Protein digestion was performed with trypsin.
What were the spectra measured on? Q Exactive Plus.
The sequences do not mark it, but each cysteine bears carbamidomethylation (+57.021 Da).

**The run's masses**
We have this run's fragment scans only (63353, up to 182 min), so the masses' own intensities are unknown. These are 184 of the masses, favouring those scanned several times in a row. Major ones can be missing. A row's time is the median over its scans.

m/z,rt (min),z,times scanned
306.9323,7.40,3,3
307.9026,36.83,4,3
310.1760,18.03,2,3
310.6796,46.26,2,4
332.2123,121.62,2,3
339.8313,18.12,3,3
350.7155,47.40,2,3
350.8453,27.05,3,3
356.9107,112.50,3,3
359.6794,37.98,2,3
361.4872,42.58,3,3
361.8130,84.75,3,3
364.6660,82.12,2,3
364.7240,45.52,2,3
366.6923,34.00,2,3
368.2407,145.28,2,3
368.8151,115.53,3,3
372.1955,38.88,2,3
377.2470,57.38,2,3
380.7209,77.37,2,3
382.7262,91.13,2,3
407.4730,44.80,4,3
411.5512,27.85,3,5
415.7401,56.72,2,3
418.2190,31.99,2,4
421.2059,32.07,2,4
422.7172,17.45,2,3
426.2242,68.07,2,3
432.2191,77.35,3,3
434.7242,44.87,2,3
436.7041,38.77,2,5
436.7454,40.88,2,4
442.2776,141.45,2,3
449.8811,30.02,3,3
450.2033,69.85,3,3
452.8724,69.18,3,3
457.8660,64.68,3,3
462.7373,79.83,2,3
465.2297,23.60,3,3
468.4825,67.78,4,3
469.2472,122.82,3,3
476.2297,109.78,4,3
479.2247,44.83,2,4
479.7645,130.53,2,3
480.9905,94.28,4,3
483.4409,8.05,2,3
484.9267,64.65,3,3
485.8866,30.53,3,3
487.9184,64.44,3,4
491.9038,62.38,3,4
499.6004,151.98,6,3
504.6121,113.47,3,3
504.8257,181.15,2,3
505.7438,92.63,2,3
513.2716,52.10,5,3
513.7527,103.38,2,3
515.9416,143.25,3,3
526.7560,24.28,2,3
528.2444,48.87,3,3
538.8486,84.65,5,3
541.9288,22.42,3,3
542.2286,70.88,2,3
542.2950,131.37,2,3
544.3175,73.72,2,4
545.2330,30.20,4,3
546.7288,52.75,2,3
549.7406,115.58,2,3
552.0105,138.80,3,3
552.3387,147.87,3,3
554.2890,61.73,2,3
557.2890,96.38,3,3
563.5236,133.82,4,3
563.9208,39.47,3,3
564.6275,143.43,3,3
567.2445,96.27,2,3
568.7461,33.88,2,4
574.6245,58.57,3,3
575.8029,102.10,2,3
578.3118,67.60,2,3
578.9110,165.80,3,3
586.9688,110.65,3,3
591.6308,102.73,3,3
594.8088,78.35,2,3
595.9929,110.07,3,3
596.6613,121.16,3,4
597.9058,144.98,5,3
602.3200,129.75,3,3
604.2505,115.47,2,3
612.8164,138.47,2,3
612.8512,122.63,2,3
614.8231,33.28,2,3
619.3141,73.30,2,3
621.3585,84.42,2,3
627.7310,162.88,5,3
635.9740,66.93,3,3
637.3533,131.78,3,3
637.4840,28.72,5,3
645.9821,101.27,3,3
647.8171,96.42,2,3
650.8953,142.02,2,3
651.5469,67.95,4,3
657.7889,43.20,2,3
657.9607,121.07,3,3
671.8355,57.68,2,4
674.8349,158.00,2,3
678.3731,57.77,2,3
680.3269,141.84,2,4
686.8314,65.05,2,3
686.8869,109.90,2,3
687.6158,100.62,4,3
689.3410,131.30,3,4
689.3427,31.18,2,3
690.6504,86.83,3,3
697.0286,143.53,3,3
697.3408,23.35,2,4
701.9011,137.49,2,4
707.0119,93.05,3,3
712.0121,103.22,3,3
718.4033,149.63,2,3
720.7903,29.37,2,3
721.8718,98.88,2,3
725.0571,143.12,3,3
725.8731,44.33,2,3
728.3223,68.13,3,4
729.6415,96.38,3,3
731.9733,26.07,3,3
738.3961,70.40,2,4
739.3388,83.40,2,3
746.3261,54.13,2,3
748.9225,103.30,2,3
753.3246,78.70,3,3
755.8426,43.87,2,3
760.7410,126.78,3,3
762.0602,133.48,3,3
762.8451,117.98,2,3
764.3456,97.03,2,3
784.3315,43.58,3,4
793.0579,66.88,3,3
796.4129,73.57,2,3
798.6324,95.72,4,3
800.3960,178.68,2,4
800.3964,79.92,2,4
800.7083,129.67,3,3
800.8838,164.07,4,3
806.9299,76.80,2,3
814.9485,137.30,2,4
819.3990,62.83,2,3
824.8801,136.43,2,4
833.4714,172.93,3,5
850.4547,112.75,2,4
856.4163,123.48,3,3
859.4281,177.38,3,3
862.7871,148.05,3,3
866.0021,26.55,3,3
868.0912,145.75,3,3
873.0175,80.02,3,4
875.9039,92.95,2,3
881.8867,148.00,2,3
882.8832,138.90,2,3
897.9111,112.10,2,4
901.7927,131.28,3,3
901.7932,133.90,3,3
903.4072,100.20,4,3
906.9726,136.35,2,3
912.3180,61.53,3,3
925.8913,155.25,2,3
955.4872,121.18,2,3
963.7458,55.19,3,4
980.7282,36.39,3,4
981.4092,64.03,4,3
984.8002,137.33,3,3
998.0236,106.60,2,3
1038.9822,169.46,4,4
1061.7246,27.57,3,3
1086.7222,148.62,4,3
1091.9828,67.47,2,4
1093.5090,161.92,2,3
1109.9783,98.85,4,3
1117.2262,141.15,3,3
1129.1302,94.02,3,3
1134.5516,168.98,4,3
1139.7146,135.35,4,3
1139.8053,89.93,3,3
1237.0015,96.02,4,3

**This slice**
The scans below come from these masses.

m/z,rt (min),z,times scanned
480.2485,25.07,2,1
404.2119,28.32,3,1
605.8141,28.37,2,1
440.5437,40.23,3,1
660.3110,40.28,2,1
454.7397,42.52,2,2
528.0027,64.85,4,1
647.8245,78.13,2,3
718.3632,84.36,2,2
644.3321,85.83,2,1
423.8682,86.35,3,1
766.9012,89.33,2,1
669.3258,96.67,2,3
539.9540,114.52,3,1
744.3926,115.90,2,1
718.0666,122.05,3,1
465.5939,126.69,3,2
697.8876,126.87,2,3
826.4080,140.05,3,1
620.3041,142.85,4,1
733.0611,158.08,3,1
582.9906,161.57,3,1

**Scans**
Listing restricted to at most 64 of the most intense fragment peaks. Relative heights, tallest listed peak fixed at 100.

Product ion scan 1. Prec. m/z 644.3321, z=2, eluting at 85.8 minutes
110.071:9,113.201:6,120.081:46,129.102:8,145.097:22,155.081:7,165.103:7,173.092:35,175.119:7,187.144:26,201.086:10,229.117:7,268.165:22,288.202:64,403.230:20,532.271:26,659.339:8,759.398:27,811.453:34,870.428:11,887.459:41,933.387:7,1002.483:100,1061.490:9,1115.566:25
Leading candidate: ATIDQNLEDLR
How sure: very strong
Next best: none
Marked peaks:
a2	145.097
b2-H2O	155.081
b2	173.092
y1	175.119
internal ID	229.117
b3-H2O	268.165
y2	288.202
y3	403.230
y4	532.271
y6	759.398
y7-NH3	870.428
y7	887.459
y8	1002.483
y9	1115.566

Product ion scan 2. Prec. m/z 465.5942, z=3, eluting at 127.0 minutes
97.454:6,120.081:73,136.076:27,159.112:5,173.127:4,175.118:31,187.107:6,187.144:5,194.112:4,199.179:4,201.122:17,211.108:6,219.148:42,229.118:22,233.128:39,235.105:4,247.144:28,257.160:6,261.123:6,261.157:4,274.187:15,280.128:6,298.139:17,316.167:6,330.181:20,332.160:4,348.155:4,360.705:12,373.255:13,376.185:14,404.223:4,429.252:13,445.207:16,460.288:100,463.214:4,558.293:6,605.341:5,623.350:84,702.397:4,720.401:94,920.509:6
Leading candidate: FVEVSLPYSVVR
How sure: very strong
Next best: none
Marked peaks:
imm(F)	120.081
imm(Y)	136.076
internal VS-CO	159.112
internal SL-CO	173.127
y1	175.118
internal VS	187.107
internal SL	201.122
internal VE-H2O	211.108
a2	219.148
internal VE	229.118
internal PY-CO	233.128
b2	247.144
y2-NH3	257.160
internal PY	261.123
y2	274.187
internal PYS	348.155
y6²⁺	360.705
y3	373.255
b3	376.185
y4	460.288
y5-H2O	605.341
y5	623.350
y6-H2O	702.397
y6	720.401
y8	920.509

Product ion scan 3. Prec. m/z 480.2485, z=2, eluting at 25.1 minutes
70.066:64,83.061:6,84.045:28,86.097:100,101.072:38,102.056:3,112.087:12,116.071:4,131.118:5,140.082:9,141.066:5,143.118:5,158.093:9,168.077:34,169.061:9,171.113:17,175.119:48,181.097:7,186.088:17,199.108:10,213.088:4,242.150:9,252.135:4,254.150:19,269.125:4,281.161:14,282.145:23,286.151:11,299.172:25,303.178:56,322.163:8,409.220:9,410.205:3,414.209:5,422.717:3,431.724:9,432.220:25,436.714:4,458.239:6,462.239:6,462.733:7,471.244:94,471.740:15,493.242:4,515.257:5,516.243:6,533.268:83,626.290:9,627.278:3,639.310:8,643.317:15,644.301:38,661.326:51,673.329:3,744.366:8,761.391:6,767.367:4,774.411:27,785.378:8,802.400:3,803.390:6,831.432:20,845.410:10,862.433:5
Leading candidate: QGLQTEQR
How sure: very strong
Next best: none
Marked peaks:
imm(E-H2O)	84.045
imm(L/I)	86.097
a1	101.072
imm(E)	102.056
imm(R-NH3)	112.087
internal GL-CO	143.118
a2	158.093
b2-H2O	168.077
b2-NH3	169.061
internal GL	171.113
y1	175.119
b2	186.088
internal LQ	242.150
b3-H2O	281.161
b3-NH3	282.145
y2-NH3	286.151
b3	299.172
y2	303.178
y5-H2O²⁺	322.163
b4-H2O	409.220
b4-NH3	410.205
y3-H2O	414.209
y3	432.220
p-H2O²⁺	471.244
p-NH3²⁺	471.740
y4-H2O	515.257
y4-NH3	516.243
y4	533.268
b6-H2O	639.310
y5-H2O	643.317
y5-NH3	644.301
y5	661.326
b7-H2O	767.367
y6	774.411
b7	785.378
y7	831.432

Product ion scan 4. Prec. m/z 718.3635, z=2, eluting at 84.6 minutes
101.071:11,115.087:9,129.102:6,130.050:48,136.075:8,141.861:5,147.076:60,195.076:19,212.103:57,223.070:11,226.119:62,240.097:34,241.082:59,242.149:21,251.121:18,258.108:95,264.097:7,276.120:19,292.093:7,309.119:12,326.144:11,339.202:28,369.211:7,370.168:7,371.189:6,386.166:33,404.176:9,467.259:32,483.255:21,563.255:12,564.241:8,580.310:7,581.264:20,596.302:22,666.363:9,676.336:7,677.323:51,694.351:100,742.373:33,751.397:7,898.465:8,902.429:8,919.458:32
Leading candidate: NPNPSALPQLQEQ
How sure: very strong
Next best: none
Marked peaks:
imm(Q)	101.071
y1-NH3	130.050
y1	147.076
b2-NH3	195.076
b2	212.103
internal PQ	226.119
internal QL	242.149
y2-H2O	258.108
y2	276.120
b3-NH3	309.119
b3	326.144
internal LPQ	339.202
internal PSAL	369.211
y3-H2O	386.166
y3	404.176
internal PQLQ	467.259
b6-H2O	563.255
b6-NH3	564.241
internal PNPSAL	580.310
b6	581.264
internal PQLQE	596.302
b7-H2O	676.336
b7-NH3	677.323
b7	694.351
y6	742.373
b9-NH3	902.429
b9	919.458

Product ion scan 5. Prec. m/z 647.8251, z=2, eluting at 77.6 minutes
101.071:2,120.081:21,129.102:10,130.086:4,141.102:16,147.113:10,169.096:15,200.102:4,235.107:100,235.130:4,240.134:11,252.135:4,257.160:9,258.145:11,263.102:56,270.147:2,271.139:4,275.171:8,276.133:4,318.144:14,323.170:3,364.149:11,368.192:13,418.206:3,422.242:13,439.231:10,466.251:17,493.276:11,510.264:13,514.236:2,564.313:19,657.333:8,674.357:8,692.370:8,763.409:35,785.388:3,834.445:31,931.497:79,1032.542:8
Leading candidate: DFTPAAQAAFQK
How sure: very strong
Next best: none
Marked peaks:
imm(Q)	101.071
imm(F)	120.081
y1-H2O	129.102
y1-NH3	130.086
internal PA-CO	141.102
y1	147.113
internal PA	169.096
internal AQ	200.102
a2	235.107
internal PAA	240.134
y2-H2O	257.160
y2-NH3	258.145
b2	263.102
internal AAQ	271.139
y2	275.171
internal FQ	276.133
b3	364.149
internal PAAQ	368.192
internal QAAF	418.206
y3	422.242
internal PAAQA	439.231
y9²⁺	466.251
y4	493.276
internal PAAQAA	510.264
y5	564.313
y6	692.370
y7	763.409
y8	834.445
y9	931.497
y10	1032.542

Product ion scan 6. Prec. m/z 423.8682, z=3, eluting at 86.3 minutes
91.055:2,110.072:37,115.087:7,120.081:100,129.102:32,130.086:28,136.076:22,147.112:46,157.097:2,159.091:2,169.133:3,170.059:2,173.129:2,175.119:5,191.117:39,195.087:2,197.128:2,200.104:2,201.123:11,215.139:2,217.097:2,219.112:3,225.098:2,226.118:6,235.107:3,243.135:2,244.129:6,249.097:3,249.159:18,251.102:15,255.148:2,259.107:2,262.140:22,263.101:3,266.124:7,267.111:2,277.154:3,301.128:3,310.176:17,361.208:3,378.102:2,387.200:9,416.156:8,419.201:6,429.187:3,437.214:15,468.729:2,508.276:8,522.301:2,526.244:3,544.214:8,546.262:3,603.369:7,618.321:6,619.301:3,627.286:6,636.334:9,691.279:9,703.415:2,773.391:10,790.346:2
Leading candidate: AFDYHQFVDK
How sure: very strong
Next best: none
Marked peaks:
imm(H)	110.072
imm(F)	120.081
y1-H2O	129.102
y1-NH3	130.086
imm(Y)	136.076
y1	147.112
a2	191.117
b2	219.112
internal FD-CO	235.107
y2-H2O	244.129
y2	262.140
internal FD	263.101
internal HQ	266.124
internal YH	301.128
y3	361.208
y6²⁺	387.200
internal DYH	416.156
internal YHQ	429.187
y7²⁺	468.729
y4	508.276
y8²⁺	526.244
internal DYHQ	544.214
y5-H2O	618.321
y5-NH3	619.301
y5	636.334
y6	773.391

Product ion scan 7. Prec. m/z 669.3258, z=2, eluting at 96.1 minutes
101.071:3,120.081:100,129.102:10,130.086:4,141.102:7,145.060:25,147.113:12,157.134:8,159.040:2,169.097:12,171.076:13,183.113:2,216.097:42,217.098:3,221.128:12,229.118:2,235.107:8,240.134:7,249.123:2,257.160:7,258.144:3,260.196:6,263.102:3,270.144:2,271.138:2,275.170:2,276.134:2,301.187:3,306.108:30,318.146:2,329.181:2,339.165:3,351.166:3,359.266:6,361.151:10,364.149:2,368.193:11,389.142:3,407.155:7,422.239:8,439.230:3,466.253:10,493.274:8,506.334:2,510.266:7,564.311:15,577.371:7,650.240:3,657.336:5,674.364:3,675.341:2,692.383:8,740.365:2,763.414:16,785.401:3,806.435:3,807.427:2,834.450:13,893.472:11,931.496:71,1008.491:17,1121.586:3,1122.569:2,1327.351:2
Relative to scan 5, this peptide measures about 43.00 Da heavier. Shared peaks include scan 5's y2, y3, y4, y5, y7, y8, y9 and y9²⁺. Moved by the same mass: that scan's b2 to 306.108, b3 to 407.155.
Leading candidate: (+43.01)-DFTPAAQAAFQK
How sure: strong
Next best: none
Marked peaks:
imm(Q)	101.071
imm(F)	120.081
y1-H2O	129.102
y1-NH3	130.086
internal PA-CO	141.102
y1	147.113
b1	159.040
internal PA	169.097
internal FT-CO	221.128
internal PAA	240.134
internal FT	249.123
y2-H2O	257.160
y2-NH3	258.144
internal TPA	270.144
internal AAQ	271.138
y2	275.170
internal FQ	276.134
b2	306.108
internal PAAQ	368.193
b3-H2O	389.142
b3	407.155
y3	422.239
internal PAAQA	439.230
y9²⁺	466.253
y4	493.274
internal PAAQAA	510.266
y5	564.311
y6-NH3	675.341
y7	763.414
y8	834.450
y9	931.496

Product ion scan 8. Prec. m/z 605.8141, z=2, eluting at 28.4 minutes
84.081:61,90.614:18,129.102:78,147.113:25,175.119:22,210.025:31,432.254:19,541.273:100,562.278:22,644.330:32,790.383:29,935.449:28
Leading candidate: KFYQPDKER
How sure: very strong
Next best: none
Marked peaks:
imm(K-NH3)	84.081
y1	175.119
y3	432.254
y5	644.330
y7	935.449

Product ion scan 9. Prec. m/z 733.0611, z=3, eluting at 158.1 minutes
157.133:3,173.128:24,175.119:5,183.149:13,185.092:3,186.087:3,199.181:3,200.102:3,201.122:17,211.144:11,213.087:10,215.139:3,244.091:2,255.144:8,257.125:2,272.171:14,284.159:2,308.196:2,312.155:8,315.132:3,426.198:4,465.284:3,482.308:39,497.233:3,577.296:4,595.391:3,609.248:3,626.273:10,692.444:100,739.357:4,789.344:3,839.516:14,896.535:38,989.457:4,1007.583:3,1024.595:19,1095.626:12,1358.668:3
Leading candidate: SLYPDVNAELAQGFPLPLPR
How sure: very strong
Next best: none
Marked peaks:
a2	173.128
y1	175.119
internal PL-CO	183.149
internal PD-CO	185.092
internal NA	186.087
internal AQ	200.102
b2	201.122
internal PL	211.144
internal PD	213.087
y2-NH3	255.144
internal AQG	257.125
y2	272.171
internal PLP	308.196
internal PDV	312.155
internal NAE	315.132
internal PDVN	426.198
y4-NH3	465.284
y4	482.308
internal PDVNA	497.233
y5	595.391
internal PDVNAE	626.273
y6	692.444
y7	839.516
y8	896.535
b9	989.457
y9	1024.595
y10	1095.626
b13	1358.668

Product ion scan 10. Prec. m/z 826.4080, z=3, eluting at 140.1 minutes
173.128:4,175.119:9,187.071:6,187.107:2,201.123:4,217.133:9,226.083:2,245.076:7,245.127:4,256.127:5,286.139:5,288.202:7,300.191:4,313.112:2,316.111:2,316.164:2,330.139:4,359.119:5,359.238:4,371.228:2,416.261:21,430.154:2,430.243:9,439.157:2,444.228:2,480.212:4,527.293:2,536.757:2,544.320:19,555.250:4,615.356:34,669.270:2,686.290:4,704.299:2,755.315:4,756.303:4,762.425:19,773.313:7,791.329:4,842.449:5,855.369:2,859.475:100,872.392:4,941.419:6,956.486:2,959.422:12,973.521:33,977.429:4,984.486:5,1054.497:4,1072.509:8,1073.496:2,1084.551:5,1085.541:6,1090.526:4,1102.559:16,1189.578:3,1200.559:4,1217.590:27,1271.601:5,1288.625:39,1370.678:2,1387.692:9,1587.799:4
Leading candidate: VSNGAGSMSVSLVADENPFAQGALR
How sure: very strong
Next best: none
Marked peaks:
internal SL-CO	173.128
y1	175.119
internal AD	187.071
b2	187.107
internal SL	201.123
internal PF-CO	217.133
internal DE	245.076
internal PF	245.127
internal VAD	286.139
y2	288.202
internal VSL	300.191
internal ADE	316.111
internal PFA	316.164
internal SNGA	330.139
internal DEN	359.119
y3	359.238
internal SLVA	371.228
y4	416.261
internal ADEN	430.154
y8²⁺	430.243
y5-NH3	527.293
y5	544.320
b7-H2O	555.250
y6	615.356
b8-H2O	686.290
b8	704.299
y7	762.425
b9-H2O	773.313
b9	791.329
y8-NH3	842.449
y8	859.475
b10-H2O	872.392
y9-NH3	956.486
b11-H2O	959.422
y9	973.521
b11	977.429
b12-H2O	1072.509
b12-NH3	1073.496
y10-H2O	1084.551
y10-NH3	1085.541
b12	1090.526
y10	1102.559
b13	1189.578
y11-NH3	1200.559
y11	1217.590
y12-NH3	1271.601
y12	1288.625
y13-NH3	1370.678
y13	1387.692
y15	1587.799

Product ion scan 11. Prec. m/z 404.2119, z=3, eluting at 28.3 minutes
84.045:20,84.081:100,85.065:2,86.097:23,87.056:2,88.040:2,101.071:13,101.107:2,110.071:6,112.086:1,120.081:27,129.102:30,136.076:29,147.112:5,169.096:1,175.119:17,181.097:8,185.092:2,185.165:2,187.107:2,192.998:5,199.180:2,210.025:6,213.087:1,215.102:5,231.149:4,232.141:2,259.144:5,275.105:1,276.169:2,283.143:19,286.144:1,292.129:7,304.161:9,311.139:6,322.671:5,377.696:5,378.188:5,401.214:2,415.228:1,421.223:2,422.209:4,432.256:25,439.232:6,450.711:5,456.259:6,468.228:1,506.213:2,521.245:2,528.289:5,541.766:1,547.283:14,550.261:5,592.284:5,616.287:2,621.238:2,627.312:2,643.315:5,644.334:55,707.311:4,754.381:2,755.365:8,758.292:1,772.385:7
The same neutral mass as scan 8, in a different charge state and at about the same time. Shared peaks include scan 8's y1, y3 and y5.
Leading candidate: KFYQPDKER
How sure: very strong
Next best: none
Marked peaks:
imm(E-H2O)	84.045
imm(K-NH3)	84.081
imm(D)	88.040
imm(Q)	101.071
a1	101.107
imm(R-NH3)	112.086
imm(F)	120.081
imm(Y)	136.076
y1	175.119
internal PD-CO	185.092
internal PD	213.087
b2-NH3	259.144
b2	276.169
internal FY-CO	283.143
internal YQ	292.129
y2	304.161
internal FY	311.139
y5²⁺	322.671
y6-H2O²⁺	377.696
y6-NH3²⁺	378.188
y3-NH3	415.228
b3-H2O	421.223
b3-NH3	422.209
y3	432.256
b3	439.232
y7²⁺	468.228
y8²⁺	541.766
y4	547.283
b4-NH3	550.261
y5-NH3	627.312
y5	644.334
y6-H2O	754.381
y6-NH3	755.365
y6	772.385

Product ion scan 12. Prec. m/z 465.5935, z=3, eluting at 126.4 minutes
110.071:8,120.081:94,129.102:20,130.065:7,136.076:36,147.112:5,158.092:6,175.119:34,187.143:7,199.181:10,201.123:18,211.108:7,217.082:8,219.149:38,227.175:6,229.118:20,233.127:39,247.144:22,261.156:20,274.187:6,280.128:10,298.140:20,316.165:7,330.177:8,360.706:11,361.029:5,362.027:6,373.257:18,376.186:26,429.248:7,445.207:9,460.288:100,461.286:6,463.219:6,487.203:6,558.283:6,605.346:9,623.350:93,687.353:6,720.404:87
Same precursor as scan 2. Shared peaks include that scan's b3, y1, y2, y3, y4, y5, y6 and y6²⁺.
Leading candidate: FVEVSLPYSVVR
How sure: very strong
Next best: none
Marked peaks:
imm(F)	120.081
imm(Y)	136.076
y1-NH3	158.092
y1	175.119
internal SL	201.123
internal VE-H2O	211.108
a2	219.149
internal VE	229.118
b2	247.144
y2	274.187
y6²⁺	360.706
y3	373.257
b3	376.186
y4	460.288
y5-H2O	605.346
y5	623.350
y6	720.404

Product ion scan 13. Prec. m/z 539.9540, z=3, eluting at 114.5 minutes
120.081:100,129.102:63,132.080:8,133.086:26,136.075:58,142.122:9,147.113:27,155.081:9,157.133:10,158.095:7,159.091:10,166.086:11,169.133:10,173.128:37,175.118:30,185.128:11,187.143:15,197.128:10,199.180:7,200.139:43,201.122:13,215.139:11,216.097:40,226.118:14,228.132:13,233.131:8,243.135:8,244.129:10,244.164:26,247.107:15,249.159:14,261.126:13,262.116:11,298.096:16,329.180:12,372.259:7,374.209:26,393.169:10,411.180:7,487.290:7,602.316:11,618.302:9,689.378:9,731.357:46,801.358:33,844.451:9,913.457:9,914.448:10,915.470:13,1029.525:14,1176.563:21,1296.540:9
Leading candidate: ITNIFNAIEDDKPK
How sure: very strong
Next best: none
Marked peaks:
imm(F)	120.081
y1-H2O	129.102
y1	147.113
a2	187.143
b2-H2O	197.128
b2	215.139
y2	244.164
b3	329.180
y3	372.259
y4	487.290
y5	602.316
y6	731.357
y7	844.451
y8	915.470
y9	1029.525

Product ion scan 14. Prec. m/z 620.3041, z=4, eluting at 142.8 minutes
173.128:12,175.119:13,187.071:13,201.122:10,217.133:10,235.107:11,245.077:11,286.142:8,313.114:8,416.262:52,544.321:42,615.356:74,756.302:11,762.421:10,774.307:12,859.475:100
Compared with scan 10, this peptide measures about 0.99 Da heavier. Recurring here: scan 10's y1, y4, y5, y6, y7 and y8.
Leading candidate: VSN(+0.98)GAGSMSVSLVADENPFAQGALR
How sure: moderate
Next best: VSNGAGSMSVSLVADEN(+0.98)PFAQGALR (very weak)
Marked peaks for the first candidate:
internal SL-CO	173.128
y1	175.119
internal AD	187.071
internal SL	201.122
internal DE	245.077
y4	416.262
y5	544.321
y6	615.356
y7	762.421
b9-H2O	774.307
y8	859.475

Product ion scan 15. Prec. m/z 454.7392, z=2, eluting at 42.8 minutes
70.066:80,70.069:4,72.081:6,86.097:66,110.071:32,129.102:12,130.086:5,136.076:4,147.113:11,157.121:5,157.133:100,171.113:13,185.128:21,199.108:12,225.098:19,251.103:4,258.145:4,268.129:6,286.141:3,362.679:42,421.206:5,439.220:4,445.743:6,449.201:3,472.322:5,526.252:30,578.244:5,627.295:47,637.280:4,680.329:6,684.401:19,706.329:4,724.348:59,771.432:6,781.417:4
Leading candidate: ALPTSYEK
How sure: very strong
Next best: none
Marked peaks:
imm(P)	70.066
imm(L/I)	86.097
y1-H2O	129.102
y1-NH3	130.086
imm(Y)	136.076
y1	147.113
a2	157.133
internal PT-CO	171.113
b2	185.128
internal PT	199.108
internal SY	251.103
y2-H2O	258.145
internal PTS-H2O	268.129
internal PTS	286.141
y6²⁺	362.679
y3-H2O	421.206
y3	439.220
internal PTSY	449.201
y4	526.252
internal PTSYE	578.244
y5	627.295
y6-H2O	706.329
y6	724.348

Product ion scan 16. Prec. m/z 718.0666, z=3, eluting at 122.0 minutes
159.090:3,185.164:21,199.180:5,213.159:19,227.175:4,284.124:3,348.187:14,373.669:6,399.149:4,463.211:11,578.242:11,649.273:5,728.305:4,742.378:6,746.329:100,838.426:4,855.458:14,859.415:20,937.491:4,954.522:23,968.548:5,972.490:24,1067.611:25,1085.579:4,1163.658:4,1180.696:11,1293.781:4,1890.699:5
Leading candidate: VILADKAENLIIIPADDGSGK
How sure: very strong
Next best: none
Marked peaks:
a2	185.164
internal IL-CO	199.180
b2	213.159
internal IL	227.175
internal PAD	284.124
y4	348.187
y8²⁺	373.669
internal PADD	399.149
y5	463.211
y6	578.242
y7	649.273
y8	746.329
y9	859.415
b9-NH3	937.491
b9	954.522
y10	972.490
b10	1067.611
y11	1085.579
b11-NH3	1163.658
b11	1180.696
b12	1293.781

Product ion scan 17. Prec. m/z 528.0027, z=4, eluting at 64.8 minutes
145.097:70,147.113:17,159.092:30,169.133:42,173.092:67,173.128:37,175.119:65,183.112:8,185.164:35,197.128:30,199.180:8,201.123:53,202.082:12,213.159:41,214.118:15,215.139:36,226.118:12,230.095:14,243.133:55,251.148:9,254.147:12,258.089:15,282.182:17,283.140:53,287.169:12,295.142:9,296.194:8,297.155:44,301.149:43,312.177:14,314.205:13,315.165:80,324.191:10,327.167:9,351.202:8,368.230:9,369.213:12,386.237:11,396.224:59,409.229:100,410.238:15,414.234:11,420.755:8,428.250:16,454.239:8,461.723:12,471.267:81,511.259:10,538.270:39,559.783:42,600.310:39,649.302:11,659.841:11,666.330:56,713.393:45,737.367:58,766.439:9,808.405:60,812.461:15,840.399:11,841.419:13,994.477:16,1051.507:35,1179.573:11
Leading candidate: TAVTAAGTPCQGWAAQEPHR
How sure: very strong
Next best: none
Marked peaks:
a2	145.097
imm(W)	159.092
b2	173.092
y1	175.119
b3-H2O	254.147
internal TAAG	301.149
y2	312.177
internal AGTP	327.167
y3	409.229
y4	538.270
y5-NH3	649.302
y5	666.330
y6	737.367
y7	808.405
y8	994.477
y9	1051.507
y10	1179.573

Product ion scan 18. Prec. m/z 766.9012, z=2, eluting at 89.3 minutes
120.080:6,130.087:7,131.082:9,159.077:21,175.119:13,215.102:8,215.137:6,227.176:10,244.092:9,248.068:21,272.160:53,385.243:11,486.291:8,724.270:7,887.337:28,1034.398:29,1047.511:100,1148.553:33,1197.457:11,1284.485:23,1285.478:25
Leading candidate: SALLTPAEQTSTWK
How sure: strong
Next best: none
Marked peaks:
y1-NH3	130.087
a2	131.082
b2	159.077
internal LT	215.137
internal LL	227.176
b3	272.160
b4	385.243
b5	486.291
y9	1047.511
y10	1148.553

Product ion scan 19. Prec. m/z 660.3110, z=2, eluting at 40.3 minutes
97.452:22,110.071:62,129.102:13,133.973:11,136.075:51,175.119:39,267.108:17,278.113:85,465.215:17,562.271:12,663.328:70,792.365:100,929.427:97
Leading candidate: YNIHETCVQR
How sure: very strong
Next best: none
Marked peaks:
imm(H)	110.071
imm(Y)	136.075
y1	175.119
internal HE	267.108
b2	278.113
y7²⁺	465.215
y4	562.271
y5	663.328
y6	792.365
y7	929.427

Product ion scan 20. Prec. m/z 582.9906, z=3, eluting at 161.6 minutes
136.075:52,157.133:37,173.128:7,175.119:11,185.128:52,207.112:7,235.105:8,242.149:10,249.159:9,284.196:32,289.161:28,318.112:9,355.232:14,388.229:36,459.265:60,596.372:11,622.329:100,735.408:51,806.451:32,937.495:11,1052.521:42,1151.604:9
Leading candidate: ALVALGAVDMALYAVGGR
How sure: very strong
Next best: none
Marked peaks:
imm(Y)	136.075
a2	157.133
y1	175.119
b2	185.128
internal YA-CO	207.112
internal YA	235.105
internal ALG	242.149
b3	284.196
y3	289.161
internal DMA	318.112
b4	355.232
y4	388.229
y5	459.265
b7	596.372
y6	622.329
y7	735.408
y8	806.451
y9	937.495
y10	1052.521

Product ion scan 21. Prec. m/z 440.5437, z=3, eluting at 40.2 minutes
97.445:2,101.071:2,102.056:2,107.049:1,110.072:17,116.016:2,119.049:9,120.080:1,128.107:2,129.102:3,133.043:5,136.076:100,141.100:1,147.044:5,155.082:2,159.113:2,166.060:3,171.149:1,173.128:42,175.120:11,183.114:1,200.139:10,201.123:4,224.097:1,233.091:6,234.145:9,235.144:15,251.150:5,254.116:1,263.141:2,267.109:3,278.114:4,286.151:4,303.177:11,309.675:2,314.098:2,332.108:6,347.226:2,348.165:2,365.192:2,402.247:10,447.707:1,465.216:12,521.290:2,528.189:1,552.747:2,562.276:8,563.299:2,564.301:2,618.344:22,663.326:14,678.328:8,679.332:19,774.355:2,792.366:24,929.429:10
The same neutral mass as scan 19, at another charge and at about the same time. The peaks in common include that scan's b2, y1, y4, y5, y6, y7 and y7²⁺.
Leading candidate: YNIHETCVQR
How sure: very strong
Next best: none
Marked peaks:
imm(Q)	101.071
imm(E)	102.056
imm(H)	110.072
imm(C(cam))	133.043
imm(Y)	136.076
y1	175.120
internal IH	251.150
internal HE	267.109
b2	278.114
y2-NH3	286.151
y2	303.177
internal NIH	365.192
y3	402.247
y7²⁺	465.216
internal HETC	528.189
y4	562.276
y5	663.326
y6-H2O	774.355
y6	792.366
y7	929.429

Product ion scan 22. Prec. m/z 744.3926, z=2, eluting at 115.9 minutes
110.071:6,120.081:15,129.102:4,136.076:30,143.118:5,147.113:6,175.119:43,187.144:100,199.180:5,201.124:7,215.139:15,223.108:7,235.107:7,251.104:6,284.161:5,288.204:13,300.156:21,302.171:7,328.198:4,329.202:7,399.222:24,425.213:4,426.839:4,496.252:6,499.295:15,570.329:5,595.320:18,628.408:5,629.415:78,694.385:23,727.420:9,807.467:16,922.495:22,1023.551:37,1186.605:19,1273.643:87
Leading candidate: TISYTDLVVASYR
How sure: very strong
Next best: none
Marked peaks:
imm(Y)	136.076
y1	175.119
a2	187.144
internal IS	201.124
b2	215.139
internal SY-CO	223.108
internal SY	251.104
b3-H2O	284.161
b3	302.171
y3	425.213
y4	496.252
y5	595.320
y6	694.385
y7	807.467
y8	922.495
y9	1023.551
y10	1186.605
y11	1273.643

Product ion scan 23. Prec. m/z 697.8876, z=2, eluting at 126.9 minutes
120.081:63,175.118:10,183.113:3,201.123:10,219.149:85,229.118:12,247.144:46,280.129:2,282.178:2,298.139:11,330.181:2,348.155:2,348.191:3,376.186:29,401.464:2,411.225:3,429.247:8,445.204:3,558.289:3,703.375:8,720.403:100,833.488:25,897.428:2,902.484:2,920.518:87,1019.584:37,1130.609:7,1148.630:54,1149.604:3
Same neutral mass as scan 2, in a different charge state and at about the same time. Shared peaks include that scan's b2, b3, y1, y6 and y8.
Leading candidate: FVEVSLPYSVVR
How sure: very strong
Next best: none
Marked peaks:
imm(F)	120.081
y1	175.118
internal SL-H2O	183.113
internal SL	201.123
a2	219.149
internal VE	229.118
b2	247.144
internal PYS	348.155
a3	348.191
b3	376.186
y6-NH3	703.375
y6	720.403
y7	833.488
y8	920.518
y9	1019.584
y10-H2O	1130.609
y10	1148.630

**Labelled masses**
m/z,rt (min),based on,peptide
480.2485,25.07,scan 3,QGLQTEQR
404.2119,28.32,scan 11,KFYQPDKER
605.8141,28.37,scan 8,KFYQPDKER
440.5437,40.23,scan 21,YNIHETCVQR
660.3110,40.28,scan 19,YNIHETCVQR
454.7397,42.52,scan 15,ALPTSYEK
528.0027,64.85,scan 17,TAVTAAGTPCQGWAAQEPHR
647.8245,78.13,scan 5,DFTPAAQAAFQK
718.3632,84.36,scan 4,NPNPSALPQLQEQ
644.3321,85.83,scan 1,ATIDQNLEDLR
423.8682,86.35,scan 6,AFDYHQFVDK
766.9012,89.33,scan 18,SALLTPAEQTSTWK
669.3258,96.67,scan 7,(+43.01)-DFTPAAQAAFQK
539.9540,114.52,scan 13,ITNIFNAIEDDKPK
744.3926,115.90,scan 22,TISYTDLVVASYR
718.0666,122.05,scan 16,VILADKAENLIIIPADDGSGK
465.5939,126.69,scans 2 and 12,FVEVSLPYSVVR
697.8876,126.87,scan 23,FVEVSLPYSVVR
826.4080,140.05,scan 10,VSNGAGSMSVSLVADENPFAQGALR
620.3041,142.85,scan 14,VSN(+0.98)GAGSMSVSLVADENPFAQGALR (uncertain)
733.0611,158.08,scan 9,SLYPDVNAELAQGFPLPLPR
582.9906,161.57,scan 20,ALVALGAVDMALYAVGGR